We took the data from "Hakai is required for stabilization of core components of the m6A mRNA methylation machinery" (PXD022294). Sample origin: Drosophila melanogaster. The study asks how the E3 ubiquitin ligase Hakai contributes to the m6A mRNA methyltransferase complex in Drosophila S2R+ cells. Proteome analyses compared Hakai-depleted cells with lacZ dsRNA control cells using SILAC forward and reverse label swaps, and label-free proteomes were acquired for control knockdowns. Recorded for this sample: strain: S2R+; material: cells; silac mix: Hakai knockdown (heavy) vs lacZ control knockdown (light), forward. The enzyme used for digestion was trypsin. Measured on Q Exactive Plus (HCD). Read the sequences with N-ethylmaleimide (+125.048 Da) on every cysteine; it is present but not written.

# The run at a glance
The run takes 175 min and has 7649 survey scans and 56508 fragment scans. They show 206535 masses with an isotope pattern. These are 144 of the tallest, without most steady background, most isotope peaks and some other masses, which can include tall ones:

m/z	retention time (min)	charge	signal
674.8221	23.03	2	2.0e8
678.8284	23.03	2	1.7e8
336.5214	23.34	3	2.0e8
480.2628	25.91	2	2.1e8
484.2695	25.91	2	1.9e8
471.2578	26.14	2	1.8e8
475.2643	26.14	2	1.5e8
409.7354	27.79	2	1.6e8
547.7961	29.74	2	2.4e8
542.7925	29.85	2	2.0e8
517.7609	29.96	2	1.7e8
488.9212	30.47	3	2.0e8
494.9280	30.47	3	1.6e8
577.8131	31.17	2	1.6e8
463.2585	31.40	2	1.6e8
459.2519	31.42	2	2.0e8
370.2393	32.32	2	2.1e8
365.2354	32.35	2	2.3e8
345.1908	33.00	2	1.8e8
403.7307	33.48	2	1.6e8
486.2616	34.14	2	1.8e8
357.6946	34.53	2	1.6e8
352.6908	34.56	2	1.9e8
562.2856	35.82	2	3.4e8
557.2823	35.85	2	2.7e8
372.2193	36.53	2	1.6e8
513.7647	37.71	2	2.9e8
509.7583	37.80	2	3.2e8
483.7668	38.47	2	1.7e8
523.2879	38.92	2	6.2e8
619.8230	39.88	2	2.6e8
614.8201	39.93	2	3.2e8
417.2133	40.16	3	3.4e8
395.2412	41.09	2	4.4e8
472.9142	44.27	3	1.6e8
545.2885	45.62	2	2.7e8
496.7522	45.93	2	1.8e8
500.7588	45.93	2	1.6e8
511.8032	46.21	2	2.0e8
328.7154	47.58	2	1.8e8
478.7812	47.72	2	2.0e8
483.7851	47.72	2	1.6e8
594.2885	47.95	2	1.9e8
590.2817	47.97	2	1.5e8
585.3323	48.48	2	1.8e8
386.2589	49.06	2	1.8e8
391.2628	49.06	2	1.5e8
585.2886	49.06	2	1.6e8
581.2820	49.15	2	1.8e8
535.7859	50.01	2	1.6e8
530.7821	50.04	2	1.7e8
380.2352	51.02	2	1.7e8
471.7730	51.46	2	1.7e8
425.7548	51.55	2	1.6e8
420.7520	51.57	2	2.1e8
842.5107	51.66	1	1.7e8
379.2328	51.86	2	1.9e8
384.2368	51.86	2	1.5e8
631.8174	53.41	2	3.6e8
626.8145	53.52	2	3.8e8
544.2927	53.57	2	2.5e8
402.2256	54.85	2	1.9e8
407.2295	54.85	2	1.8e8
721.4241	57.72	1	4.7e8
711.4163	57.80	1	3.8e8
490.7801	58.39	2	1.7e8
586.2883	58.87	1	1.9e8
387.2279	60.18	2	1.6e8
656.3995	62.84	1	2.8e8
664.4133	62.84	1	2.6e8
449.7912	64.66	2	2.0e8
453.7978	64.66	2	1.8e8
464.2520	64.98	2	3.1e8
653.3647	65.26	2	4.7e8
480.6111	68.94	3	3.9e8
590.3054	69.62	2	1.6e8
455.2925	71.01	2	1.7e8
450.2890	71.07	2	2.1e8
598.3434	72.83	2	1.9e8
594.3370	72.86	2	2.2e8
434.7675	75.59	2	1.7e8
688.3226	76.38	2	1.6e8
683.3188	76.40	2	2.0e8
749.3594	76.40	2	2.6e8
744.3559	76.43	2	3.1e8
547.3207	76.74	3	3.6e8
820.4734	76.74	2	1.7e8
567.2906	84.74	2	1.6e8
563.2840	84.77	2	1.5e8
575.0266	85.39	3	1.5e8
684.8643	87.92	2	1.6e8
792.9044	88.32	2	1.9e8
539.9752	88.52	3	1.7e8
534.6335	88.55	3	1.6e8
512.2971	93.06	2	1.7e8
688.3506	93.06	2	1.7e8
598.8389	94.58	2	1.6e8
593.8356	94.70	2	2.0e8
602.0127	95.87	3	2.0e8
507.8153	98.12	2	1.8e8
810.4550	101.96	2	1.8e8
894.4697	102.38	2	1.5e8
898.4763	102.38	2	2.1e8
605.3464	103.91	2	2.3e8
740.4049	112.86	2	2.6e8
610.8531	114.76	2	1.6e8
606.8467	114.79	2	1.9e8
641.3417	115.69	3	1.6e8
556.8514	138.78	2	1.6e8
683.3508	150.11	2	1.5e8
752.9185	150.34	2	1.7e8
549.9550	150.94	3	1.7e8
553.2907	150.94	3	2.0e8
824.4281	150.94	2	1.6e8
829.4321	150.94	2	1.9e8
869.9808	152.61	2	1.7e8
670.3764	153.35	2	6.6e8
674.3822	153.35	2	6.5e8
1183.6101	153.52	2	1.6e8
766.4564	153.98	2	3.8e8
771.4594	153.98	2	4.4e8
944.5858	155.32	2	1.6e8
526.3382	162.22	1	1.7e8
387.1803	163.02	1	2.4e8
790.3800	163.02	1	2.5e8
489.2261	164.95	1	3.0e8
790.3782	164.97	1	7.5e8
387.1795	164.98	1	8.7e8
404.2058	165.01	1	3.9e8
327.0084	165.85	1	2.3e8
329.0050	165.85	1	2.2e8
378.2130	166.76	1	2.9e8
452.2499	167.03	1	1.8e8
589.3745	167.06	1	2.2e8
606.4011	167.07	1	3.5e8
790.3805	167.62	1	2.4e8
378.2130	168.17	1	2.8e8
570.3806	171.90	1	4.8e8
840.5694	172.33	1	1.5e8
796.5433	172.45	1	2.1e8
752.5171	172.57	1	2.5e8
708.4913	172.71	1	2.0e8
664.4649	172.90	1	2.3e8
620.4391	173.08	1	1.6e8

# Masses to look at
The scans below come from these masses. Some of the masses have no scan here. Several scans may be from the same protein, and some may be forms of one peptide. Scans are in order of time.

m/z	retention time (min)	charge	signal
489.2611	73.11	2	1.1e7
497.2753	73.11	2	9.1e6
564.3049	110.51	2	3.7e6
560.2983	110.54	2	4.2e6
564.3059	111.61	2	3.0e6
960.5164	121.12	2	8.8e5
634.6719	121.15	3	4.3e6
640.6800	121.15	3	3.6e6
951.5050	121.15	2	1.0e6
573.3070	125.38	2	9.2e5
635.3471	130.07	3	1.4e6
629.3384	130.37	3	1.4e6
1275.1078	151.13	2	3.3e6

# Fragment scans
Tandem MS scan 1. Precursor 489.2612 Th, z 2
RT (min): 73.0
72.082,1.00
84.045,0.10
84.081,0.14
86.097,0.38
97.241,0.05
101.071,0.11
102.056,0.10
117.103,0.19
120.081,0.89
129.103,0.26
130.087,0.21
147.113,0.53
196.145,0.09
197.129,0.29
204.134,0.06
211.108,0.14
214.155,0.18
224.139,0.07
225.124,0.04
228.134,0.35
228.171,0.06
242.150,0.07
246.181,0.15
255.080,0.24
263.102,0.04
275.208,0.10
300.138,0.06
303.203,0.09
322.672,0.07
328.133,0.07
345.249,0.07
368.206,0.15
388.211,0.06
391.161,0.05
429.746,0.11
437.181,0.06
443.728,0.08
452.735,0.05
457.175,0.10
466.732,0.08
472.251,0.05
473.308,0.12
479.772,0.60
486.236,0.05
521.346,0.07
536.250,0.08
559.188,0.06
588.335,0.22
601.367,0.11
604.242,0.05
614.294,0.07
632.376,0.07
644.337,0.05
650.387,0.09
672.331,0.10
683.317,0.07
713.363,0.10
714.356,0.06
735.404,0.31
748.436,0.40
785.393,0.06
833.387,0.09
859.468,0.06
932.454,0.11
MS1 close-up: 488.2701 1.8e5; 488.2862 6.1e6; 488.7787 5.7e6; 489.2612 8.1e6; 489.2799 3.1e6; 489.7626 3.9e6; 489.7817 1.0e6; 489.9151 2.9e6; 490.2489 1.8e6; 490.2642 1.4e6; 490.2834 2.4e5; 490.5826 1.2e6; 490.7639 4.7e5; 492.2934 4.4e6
Leading candidate: CVEFVKK
Posterior probability: 0.60
From: Histone deacetylase HDAC1 (HDAC1, Q94517), if the peptide is right
Peak assignments:
y1 147.113
y2 275.208
y4 521.346
y5 650.387
b2 328.133
b3 457.175
b4 604.242
y1-H2O 129.103
y1-NH3 130.087
y5-H2O 632.376
a2 300.138
Imm-V 72.082
Imm-E-H2O 84.045
Imm-K-NH3 84.081
Imm-E 102.056
Imm-F 120.081
Probably co-isolated: TDREGILFVM(ox)DR (3+), giving y3 437.181, y4 536.250, b6 672.331, y5 683.317

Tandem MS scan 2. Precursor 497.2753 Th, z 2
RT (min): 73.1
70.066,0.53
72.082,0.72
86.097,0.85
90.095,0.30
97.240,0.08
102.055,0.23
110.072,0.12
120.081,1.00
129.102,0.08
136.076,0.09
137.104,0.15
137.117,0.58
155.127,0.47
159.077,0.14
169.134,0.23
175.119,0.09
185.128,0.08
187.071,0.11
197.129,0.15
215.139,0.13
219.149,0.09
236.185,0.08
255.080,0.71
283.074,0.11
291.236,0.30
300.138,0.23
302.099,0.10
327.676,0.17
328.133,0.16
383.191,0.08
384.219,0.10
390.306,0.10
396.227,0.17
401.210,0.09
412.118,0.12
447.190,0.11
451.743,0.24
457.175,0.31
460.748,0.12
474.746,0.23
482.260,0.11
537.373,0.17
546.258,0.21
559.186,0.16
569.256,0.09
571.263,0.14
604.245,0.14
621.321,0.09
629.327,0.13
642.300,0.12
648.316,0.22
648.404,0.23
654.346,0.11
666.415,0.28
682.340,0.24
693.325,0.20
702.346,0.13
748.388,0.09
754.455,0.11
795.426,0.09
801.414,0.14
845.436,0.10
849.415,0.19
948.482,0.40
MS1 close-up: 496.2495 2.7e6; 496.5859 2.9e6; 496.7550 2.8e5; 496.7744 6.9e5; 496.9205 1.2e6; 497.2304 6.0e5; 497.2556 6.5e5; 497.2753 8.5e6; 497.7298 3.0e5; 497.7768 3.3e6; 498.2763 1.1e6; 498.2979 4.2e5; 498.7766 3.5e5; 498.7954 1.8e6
Leading candidate: CVEFVK(+8)K(+8)
Posterior probability: 0.99
From: Histone deacetylase HDAC1 (HDAC1, Q94517)
Peak assignments:
y1 155.127
y2 291.236
y3 390.306
y4 537.373
y5 666.415
b2 328.133
b3 457.175
b4 604.245
y1-H2O 137.117
y5-H2O 648.404
a2 300.138
Imm-V 72.082
Imm-E 102.055
Imm-F 120.081

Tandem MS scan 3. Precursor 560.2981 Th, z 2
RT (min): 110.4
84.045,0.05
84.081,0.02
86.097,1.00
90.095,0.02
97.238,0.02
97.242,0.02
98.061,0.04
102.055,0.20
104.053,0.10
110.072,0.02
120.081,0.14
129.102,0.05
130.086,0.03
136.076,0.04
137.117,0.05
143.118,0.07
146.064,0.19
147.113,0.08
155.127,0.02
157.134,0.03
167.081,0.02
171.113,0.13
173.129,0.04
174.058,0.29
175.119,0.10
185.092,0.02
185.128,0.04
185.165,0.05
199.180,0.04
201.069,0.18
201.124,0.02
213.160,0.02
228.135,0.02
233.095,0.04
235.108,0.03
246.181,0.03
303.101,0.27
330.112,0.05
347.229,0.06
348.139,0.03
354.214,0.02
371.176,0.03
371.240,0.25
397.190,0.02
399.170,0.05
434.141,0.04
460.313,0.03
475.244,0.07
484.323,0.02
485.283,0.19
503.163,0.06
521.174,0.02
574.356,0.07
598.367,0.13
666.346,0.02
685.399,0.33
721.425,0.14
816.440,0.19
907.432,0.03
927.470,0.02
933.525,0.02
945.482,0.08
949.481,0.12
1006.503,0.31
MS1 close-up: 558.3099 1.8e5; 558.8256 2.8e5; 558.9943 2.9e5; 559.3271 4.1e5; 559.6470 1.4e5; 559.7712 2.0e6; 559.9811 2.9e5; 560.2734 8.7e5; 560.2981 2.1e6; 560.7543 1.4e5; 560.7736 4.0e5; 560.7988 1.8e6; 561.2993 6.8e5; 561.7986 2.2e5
Leading candidate: LGCFNLTVK
Posterior probability: 0.99
From: Histone deacetylase HDAC1 (HDAC1, Q94517)
Peak assignments:
y1 147.113
y2 246.181
y3 347.229
y4 460.313
y5 574.356
y6 721.425
y7 949.481
y7²⁺ 475.244
y8 1006.503
b2 171.113
b3 399.170
y1-H2O 129.102
y1-NH3 130.086
a2 143.118
a3 371.176
Imm-K-NH3 84.081
Imm-L/I 86.097
Imm-F 120.081

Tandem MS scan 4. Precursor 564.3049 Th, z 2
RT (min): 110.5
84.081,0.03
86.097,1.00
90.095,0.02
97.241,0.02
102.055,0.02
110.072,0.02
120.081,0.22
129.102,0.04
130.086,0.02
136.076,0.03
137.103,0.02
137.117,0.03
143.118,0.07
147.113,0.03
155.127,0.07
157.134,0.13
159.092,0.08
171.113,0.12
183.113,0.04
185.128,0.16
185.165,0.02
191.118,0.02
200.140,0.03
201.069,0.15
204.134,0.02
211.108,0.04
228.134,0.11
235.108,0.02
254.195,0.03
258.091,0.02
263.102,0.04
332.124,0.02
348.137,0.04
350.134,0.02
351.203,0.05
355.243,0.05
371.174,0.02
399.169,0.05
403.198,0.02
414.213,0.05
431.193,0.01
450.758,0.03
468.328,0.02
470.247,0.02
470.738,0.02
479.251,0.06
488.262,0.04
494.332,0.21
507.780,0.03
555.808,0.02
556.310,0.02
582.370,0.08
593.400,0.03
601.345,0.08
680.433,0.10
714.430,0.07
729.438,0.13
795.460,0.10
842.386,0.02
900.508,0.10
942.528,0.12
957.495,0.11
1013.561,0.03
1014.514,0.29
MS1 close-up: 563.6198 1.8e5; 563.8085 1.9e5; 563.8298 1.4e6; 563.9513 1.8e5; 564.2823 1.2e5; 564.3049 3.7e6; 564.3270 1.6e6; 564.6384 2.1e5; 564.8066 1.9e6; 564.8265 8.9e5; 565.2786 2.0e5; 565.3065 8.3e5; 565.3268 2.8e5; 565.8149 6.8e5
Compared with scan 3, this peptide measures about 8.01 Da heavier. The peaks in common include scan 3's b2 and b3. Moved by the same mass: that scan's y1 to 155.127, y2 to 254.195, y3 to 355.243, y4 to 468.328, y5 to 582.370.
Leading candidate: LGCFNLTVK(+8)
Posterior probability: 0.99
From: Histone deacetylase HDAC1 (HDAC1, Q94517)
Peak assignments:
y1 155.127
y2 254.195
y3 355.243
y4 468.328
y5 582.370
y6 729.438
y7 957.495
y7²⁺ 479.251
y8 1014.514
b2 171.113
b3 399.169
y1-H2O 137.117
y7-H2O²⁺ 470.247
y7-NH3²⁺ 470.738
a2 143.118
a3 371.174
int NL-CO 200.140
int NL 228.134
Imm-L/I 86.097
Imm-F 120.081

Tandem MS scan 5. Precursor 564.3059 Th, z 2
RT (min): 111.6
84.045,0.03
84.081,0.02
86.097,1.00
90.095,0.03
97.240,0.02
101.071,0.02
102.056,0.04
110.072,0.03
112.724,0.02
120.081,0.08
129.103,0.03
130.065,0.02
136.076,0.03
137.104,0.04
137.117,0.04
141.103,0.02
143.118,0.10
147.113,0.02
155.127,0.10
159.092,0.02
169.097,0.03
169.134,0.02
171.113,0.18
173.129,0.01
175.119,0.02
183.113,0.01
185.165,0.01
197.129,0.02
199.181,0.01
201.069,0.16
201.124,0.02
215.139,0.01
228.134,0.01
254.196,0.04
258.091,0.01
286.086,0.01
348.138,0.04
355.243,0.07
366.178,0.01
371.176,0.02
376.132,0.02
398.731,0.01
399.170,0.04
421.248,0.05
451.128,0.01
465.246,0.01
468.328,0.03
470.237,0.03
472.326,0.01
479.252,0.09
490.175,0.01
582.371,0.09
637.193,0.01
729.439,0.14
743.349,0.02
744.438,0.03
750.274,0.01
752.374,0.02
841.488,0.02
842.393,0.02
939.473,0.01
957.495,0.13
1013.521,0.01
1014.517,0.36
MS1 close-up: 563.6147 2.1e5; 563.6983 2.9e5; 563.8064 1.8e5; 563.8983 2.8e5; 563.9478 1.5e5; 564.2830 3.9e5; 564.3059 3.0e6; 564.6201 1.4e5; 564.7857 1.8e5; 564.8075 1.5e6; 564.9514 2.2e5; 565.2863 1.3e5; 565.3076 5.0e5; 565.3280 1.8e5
The same precursor as scan 4. The peaks in common include that scan's y2, y3, y4, y5, y6, y7, y7²⁺ and y8.
Leading candidate: LGCFNLTVK(+8)
Posterior probability: 0.99
From: Histone deacetylase HDAC1 (HDAC1, Q94517)
Peak assignments:
y1 155.127
y2 254.196
y3 355.243
y4 468.328
y5 582.371
y6 729.439
y7 957.495
y7²⁺ 479.252
y8 1014.517
b2 171.113
b3 399.170
y1-H2O 137.117
a2 143.118
a3 371.176
int TV-CO 173.129
int TV-H2O 183.113
int LT-H2O 197.129
int TV 201.124
int LT 215.139
int NL 228.134
int GC-CO 258.091
int GC 286.086
int CF-CO 348.138
int CF 376.132
int CFN 490.175
Imm-L/I 86.097
Imm-F 120.081

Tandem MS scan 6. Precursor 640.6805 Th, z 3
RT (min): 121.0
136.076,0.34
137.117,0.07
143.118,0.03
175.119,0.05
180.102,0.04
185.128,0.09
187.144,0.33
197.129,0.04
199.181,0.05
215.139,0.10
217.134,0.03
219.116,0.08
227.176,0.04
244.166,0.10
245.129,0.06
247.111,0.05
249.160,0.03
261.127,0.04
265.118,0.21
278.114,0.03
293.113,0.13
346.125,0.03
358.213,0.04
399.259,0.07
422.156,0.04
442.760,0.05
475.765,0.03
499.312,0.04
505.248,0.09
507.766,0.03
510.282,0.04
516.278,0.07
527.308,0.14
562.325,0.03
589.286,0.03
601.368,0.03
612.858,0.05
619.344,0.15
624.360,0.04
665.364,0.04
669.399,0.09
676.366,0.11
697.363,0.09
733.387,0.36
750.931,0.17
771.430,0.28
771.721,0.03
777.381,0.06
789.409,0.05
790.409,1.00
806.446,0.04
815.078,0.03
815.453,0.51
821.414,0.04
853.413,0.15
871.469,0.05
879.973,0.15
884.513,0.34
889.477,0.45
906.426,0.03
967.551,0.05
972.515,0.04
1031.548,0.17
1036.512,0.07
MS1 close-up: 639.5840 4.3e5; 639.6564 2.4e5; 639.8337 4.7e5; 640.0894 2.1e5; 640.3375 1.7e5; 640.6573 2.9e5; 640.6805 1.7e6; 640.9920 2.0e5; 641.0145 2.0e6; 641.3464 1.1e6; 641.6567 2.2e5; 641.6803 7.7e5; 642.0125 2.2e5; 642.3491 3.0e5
Leading candidate: K(+8)YNLPFLM(ox)VGGGGYTIR(+10)
Posterior probability: 0.99
From: Histone deacetylase HDAC1 (HDAC1, Q94517)
Peak assignments:
y1 185.128
y3 399.259
y4 562.325
y5 619.344
y6 676.366
y7 733.387
y8 790.409
y9 889.477
y10 1036.512
y13²⁺ 697.363
b4 527.308
b5 624.360
b6 771.430
b7 884.513
b7²⁺ 442.760
b8 1031.548
b8²⁺ 516.278
y9-H2O 871.469
y10-CH4SO 972.515
y13-CH4SO²⁺ 665.364
b4-NH3 510.282
b8-CH4SO 967.551
b8-NH3²⁺ 507.766
a4 499.312
int TI-CO 187.144
int TI-H2O 197.129
int TI 215.139
int PF-CO 217.134
int M(ox)V-CO 219.116
int PF 245.129
int M(ox)V 247.111
int LM(ox) 261.127
int YT 265.118
int YN 278.114
int LPF 358.213
int PFLM(ox) 505.248
Imm-Y 136.076

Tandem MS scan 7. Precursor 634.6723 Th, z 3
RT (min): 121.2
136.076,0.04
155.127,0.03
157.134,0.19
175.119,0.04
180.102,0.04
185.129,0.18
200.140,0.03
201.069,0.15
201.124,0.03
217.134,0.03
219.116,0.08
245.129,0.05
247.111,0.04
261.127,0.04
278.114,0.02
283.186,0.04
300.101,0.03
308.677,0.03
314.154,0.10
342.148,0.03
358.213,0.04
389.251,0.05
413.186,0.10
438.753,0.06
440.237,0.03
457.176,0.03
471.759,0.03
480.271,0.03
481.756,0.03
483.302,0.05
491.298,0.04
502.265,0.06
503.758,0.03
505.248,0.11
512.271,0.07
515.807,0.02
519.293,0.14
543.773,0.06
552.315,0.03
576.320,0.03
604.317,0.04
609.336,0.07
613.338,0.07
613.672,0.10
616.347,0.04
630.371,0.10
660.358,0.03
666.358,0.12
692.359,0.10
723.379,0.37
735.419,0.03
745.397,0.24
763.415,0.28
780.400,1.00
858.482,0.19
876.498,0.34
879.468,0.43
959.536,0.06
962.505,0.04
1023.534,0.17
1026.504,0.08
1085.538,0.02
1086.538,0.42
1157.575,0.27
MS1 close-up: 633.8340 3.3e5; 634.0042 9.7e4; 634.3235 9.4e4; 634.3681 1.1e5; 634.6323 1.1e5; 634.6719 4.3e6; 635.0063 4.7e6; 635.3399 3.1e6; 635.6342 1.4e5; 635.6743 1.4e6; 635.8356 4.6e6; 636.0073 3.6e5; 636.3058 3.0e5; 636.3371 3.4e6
Leading candidate: KYNLPFLM(ox)VGGGGYTIR
Posterior probability: 0.99
From: Histone deacetylase HDAC1 (HDAC1, Q94517)
Peak assignments:
y1 175.119
y3 389.251
y4 552.315
y5 609.336
y6 666.358
y7 723.379
y8 780.400
y9 879.468
y9²⁺ 440.237
y10 1026.504
y13²⁺ 692.359
b4 519.293
b5 616.347
b5²⁺ 308.677
b6 763.415
b7 876.498
b7²⁺ 438.753
b8 1023.534
b8²⁺ 512.271
y10-CH4SO 962.505
y10-NH3²⁺ 505.248
y13-CH4SO²⁺ 660.358
b4-NH3 502.265
b6-H2O 745.397
b7-H2O 858.482
b8-CH4SO 959.536
b8-NH3²⁺ 503.758
a4 491.298
a6 735.419
precursor-CH4SO³⁺ 613.338
int PF-CO 217.134
int M(ox)V-CO 219.116
int PF 245.129
int M(ox)V 247.111
int LM(ox) 261.127
int YN 278.114
int LPF 358.213
int PFLM(ox)V 604.317
Imm-Y 136.076
precursor-CH4SO³⁺+i 613.672

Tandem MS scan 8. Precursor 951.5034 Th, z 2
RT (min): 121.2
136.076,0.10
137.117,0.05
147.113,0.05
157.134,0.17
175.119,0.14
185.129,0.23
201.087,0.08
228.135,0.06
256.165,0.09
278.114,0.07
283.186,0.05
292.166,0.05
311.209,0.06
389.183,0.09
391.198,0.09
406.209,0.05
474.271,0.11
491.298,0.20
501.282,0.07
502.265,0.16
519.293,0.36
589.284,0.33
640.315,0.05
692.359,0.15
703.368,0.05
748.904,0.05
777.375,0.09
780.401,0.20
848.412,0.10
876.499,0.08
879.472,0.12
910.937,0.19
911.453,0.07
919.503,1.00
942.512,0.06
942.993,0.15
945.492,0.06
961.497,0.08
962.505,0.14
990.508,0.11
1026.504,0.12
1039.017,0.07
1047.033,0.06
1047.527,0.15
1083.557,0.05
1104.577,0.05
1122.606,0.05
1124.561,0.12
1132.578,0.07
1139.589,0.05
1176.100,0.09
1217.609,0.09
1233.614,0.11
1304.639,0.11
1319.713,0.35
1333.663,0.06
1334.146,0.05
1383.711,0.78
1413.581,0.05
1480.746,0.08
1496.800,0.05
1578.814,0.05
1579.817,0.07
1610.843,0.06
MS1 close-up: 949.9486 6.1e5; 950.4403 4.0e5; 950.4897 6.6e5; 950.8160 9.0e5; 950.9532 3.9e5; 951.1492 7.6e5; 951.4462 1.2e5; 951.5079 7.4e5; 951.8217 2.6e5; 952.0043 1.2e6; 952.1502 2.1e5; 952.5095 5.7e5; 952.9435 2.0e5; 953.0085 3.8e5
Same neutral mass as scan 7, at another charge and at about the same time. The peaks in common include scan 7's b4, b7, y1, y8, y9, y10 and y13²⁺.
Leading candidate: KYNLPFLM(ox)VGGGGYTIR
Posterior probability: 0.99
From: Histone deacetylase HDAC1 (HDAC1, Q94517)
Peak assignments:
y1 175.119
y8 780.401
y9 879.472
y10 1026.504
y11 1139.589
y13 1383.711
y13²⁺ 692.359
y14 1496.800
y14²⁺ 748.904
y15 1610.843
b2 292.166
b3 406.209
b4 519.293
b7 876.499
b9 1122.606
y10-CH4SO 962.505
y13-CH4SO 1319.713
b3-NH3 389.183
b4-H2O 501.282
b4-NH3 502.265
b13-NH3 1333.663
a4 491.298
precursor-CH4SO²⁺ 919.503
precursor-NH3²⁺ 942.993
int GGY 278.114
int YNL 391.198
Imm-Y 136.076

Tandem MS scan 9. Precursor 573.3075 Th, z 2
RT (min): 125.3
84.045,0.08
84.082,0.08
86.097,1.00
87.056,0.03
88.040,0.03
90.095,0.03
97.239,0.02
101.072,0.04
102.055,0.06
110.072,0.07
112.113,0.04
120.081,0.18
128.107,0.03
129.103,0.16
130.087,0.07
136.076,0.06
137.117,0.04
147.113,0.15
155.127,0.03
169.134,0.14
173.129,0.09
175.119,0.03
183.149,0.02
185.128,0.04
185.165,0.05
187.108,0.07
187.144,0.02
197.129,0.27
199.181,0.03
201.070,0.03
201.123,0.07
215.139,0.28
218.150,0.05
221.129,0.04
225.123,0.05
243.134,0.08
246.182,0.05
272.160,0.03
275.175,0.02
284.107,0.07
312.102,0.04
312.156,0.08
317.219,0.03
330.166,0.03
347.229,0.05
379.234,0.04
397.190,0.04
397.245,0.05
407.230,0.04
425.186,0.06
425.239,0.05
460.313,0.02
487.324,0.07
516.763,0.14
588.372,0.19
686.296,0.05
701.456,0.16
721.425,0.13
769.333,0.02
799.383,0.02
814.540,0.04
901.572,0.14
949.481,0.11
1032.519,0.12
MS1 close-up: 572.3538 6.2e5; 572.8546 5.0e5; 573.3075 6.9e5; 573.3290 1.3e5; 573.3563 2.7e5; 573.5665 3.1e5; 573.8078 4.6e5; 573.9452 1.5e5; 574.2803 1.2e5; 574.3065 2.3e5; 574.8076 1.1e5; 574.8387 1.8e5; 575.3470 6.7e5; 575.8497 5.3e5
Leading candidate: unknown

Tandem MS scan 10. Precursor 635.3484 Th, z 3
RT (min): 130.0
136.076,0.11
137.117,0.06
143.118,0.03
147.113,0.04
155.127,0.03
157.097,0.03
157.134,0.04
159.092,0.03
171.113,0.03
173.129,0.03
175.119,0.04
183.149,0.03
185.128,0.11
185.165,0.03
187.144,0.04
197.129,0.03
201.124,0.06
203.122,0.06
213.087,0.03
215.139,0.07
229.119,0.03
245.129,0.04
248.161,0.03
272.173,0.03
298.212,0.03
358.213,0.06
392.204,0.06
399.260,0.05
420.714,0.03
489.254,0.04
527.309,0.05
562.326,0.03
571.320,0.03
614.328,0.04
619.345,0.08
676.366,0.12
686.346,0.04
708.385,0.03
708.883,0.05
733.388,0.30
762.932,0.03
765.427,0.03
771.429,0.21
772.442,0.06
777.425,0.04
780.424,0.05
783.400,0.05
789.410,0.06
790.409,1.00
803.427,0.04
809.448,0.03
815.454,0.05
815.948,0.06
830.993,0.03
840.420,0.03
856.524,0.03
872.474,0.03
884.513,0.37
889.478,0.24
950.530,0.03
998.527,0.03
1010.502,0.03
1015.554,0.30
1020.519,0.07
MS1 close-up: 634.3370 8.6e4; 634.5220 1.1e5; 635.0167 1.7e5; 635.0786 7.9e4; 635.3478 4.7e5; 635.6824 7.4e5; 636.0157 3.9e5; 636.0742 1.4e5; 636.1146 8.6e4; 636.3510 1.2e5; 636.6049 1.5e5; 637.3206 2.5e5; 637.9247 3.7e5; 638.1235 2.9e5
Against scan 6, this peptide measures about 16.00 Da lighter. Shared peaks include scan 6's y1, y3, y4, y5, y6, y7, y8 and y9. Shifted by that mass: scan 6's b8 to 1015.554, y10 to 1020.519.
Leading candidate: K(+8)YNLPFLMVGGGGYTIR(+10)
Posterior probability: 0.99
From: Histone deacetylase HDAC1 (HDAC1, Q94517)
Peak assignments:
y1 185.128
y2 298.212
y3 399.260
y4 562.326
y5 619.345
y6 676.366
y7 733.388
y8 790.409
y9 889.478
y10 1020.519
b4 527.309
b6 771.429
b7 884.513
b8 1015.554
b8-NH3 998.527
a7 856.524
int VG 157.097
int TI-CO 187.144
int TI-H2O 197.129
int TI 215.139
int PF 245.129
int LPF 358.213
int FLM 392.204
int PFLM 489.254
Imm-Y 136.076

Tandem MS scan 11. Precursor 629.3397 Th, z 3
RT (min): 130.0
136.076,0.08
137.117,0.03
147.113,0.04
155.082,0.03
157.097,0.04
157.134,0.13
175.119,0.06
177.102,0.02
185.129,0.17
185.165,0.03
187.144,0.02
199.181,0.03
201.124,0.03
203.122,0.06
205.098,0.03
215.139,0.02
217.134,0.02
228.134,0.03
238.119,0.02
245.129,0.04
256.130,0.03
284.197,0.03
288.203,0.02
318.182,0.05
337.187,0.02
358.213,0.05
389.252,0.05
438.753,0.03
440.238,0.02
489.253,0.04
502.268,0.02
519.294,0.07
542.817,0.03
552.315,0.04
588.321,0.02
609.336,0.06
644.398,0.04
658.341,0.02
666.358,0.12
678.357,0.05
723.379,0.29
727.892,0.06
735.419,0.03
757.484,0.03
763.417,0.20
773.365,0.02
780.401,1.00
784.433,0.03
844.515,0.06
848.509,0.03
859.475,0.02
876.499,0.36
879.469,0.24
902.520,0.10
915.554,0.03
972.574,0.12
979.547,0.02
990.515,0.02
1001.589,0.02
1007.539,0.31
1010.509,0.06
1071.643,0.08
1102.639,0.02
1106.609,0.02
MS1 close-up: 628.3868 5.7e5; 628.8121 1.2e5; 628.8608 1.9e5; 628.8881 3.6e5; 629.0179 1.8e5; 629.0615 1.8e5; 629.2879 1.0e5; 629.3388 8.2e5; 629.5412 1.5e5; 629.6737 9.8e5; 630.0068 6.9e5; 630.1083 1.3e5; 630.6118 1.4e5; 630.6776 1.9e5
Relative to scan 8, the neutral mass is about 15.99 Da lighter. Recurring here: scan 8's b4, b7, y1, y8 and y9. Moved by the same mass: that scan's b9 to 1106.609, y10 to 1010.509.
Leading candidate: KYNLPFLMVGGGGYTIR
Posterior probability: 0.99
From: Histone deacetylase HDAC1 (HDAC1, Q94517)
Peak assignments:
y1 175.119
y2 288.203
y3 389.252
y4 552.315
y5 609.336
y6 666.358
y7 723.379
y8 780.401
y9 879.469
y9²⁺ 440.238
y10 1010.509
b4 519.294
b6 763.417
b7 876.499
b7²⁺ 438.753
b8 1007.539
b9 1106.609
b4-NH3 502.268
b7-NH3 859.475
b8-NH3 990.515
a6 735.419
a7 848.509
a8 979.547
int VG 157.097
int TI-CO 187.144
int TI 215.139
int PF-CO 217.134
int NL 228.134
int PF 245.129
int LPF 358.213
int PFLM 489.253
int PFLMV 588.321
Imm-Y 136.076

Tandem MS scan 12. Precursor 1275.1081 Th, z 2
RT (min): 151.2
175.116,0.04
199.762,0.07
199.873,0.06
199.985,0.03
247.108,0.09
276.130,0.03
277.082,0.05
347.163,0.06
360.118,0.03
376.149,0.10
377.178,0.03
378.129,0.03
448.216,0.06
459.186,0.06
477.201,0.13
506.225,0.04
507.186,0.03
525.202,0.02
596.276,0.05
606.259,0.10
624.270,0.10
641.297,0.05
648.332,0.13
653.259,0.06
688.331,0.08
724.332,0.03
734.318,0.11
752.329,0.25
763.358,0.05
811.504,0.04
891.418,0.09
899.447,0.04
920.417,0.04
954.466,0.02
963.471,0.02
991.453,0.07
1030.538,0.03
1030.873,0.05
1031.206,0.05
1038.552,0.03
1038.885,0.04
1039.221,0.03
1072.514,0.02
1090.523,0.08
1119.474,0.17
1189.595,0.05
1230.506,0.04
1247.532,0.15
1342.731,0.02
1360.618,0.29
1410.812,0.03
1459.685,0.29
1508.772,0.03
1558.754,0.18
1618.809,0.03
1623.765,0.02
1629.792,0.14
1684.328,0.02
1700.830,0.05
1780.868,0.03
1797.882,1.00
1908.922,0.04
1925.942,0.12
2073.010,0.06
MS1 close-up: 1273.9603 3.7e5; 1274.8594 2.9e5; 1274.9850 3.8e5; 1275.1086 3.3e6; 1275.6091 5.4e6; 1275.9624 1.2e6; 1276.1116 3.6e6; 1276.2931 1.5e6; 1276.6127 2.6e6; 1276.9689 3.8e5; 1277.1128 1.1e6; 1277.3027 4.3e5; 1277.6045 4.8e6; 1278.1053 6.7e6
Leading candidate: VM(ox)ETFQPAAVVLQCGADSLTGDR
Posterior probability: 0.99
From: Histone deacetylase HDAC1 (HDAC1, Q94517)
Peak assignments:
y1 175.116
y4 448.216
y6 648.332
y7 763.358
y9 891.418
y10 1119.474
y11 1247.532
y12 1360.618
y13 1459.685
y14 1558.754
y15 1629.792
y16 1700.830
y17 1797.882
y17²⁺ 899.447
y18 1925.942
y18²⁺ 963.471
y19 2073.010
b4 477.201
b5 624.270
b6 752.329
b8 920.417
b9 991.453
b10 1090.523
b11 1189.595
y11-NH3 1230.506
y17-NH3 1780.868
y18-NH3 1908.922
y18-H2O²⁺ 954.466
b5-H2O 606.259
b6-CH4SO 688.331
b6-H2O 734.318
b10-H2O 1072.514
a5 596.276
a6 724.332
int ETFQ 506.225
int M(ox)ETF 525.202

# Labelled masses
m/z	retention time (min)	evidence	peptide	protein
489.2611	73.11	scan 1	CVEFVKK (uncertain)	HDAC1, if the peptide is right
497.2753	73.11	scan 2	CVEFVK(+8)K(+8)	HDAC1
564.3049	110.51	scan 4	LGCFNLTVK(+8)	HDAC1
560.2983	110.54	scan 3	LGCFNLTVK	HDAC1
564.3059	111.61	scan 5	LGCFNLTVK(+8)	HDAC1
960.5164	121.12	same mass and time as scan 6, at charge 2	K(+8)YNLPFLM(ox)VGGGGYTIR(+10)	HDAC1
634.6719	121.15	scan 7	KYNLPFLM(ox)VGGGGYTIR	HDAC1
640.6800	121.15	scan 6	K(+8)YNLPFLM(ox)VGGGGYTIR(+10)	HDAC1
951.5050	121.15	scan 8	KYNLPFLM(ox)VGGGGYTIR	HDAC1
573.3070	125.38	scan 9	not assigned	-
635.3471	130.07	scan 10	K(+8)YNLPFLMVGGGGYTIR(+10)	HDAC1
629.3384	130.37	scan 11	KYNLPFLMVGGGGYTIR	HDAC1
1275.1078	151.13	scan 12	VM(ox)ETFQPAAVVLQCGADSLTGDR	HDAC1

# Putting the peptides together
- Scans 2, 3, 4, 5, 6, 7, 8, 10, 11 and 12: 4 peptides of Histone deacetylase HDAC1 (HDAC1, Q94517). These scans cover residues 246-277 and 282-304 of its 521 residues. Scan 1 may belong here too.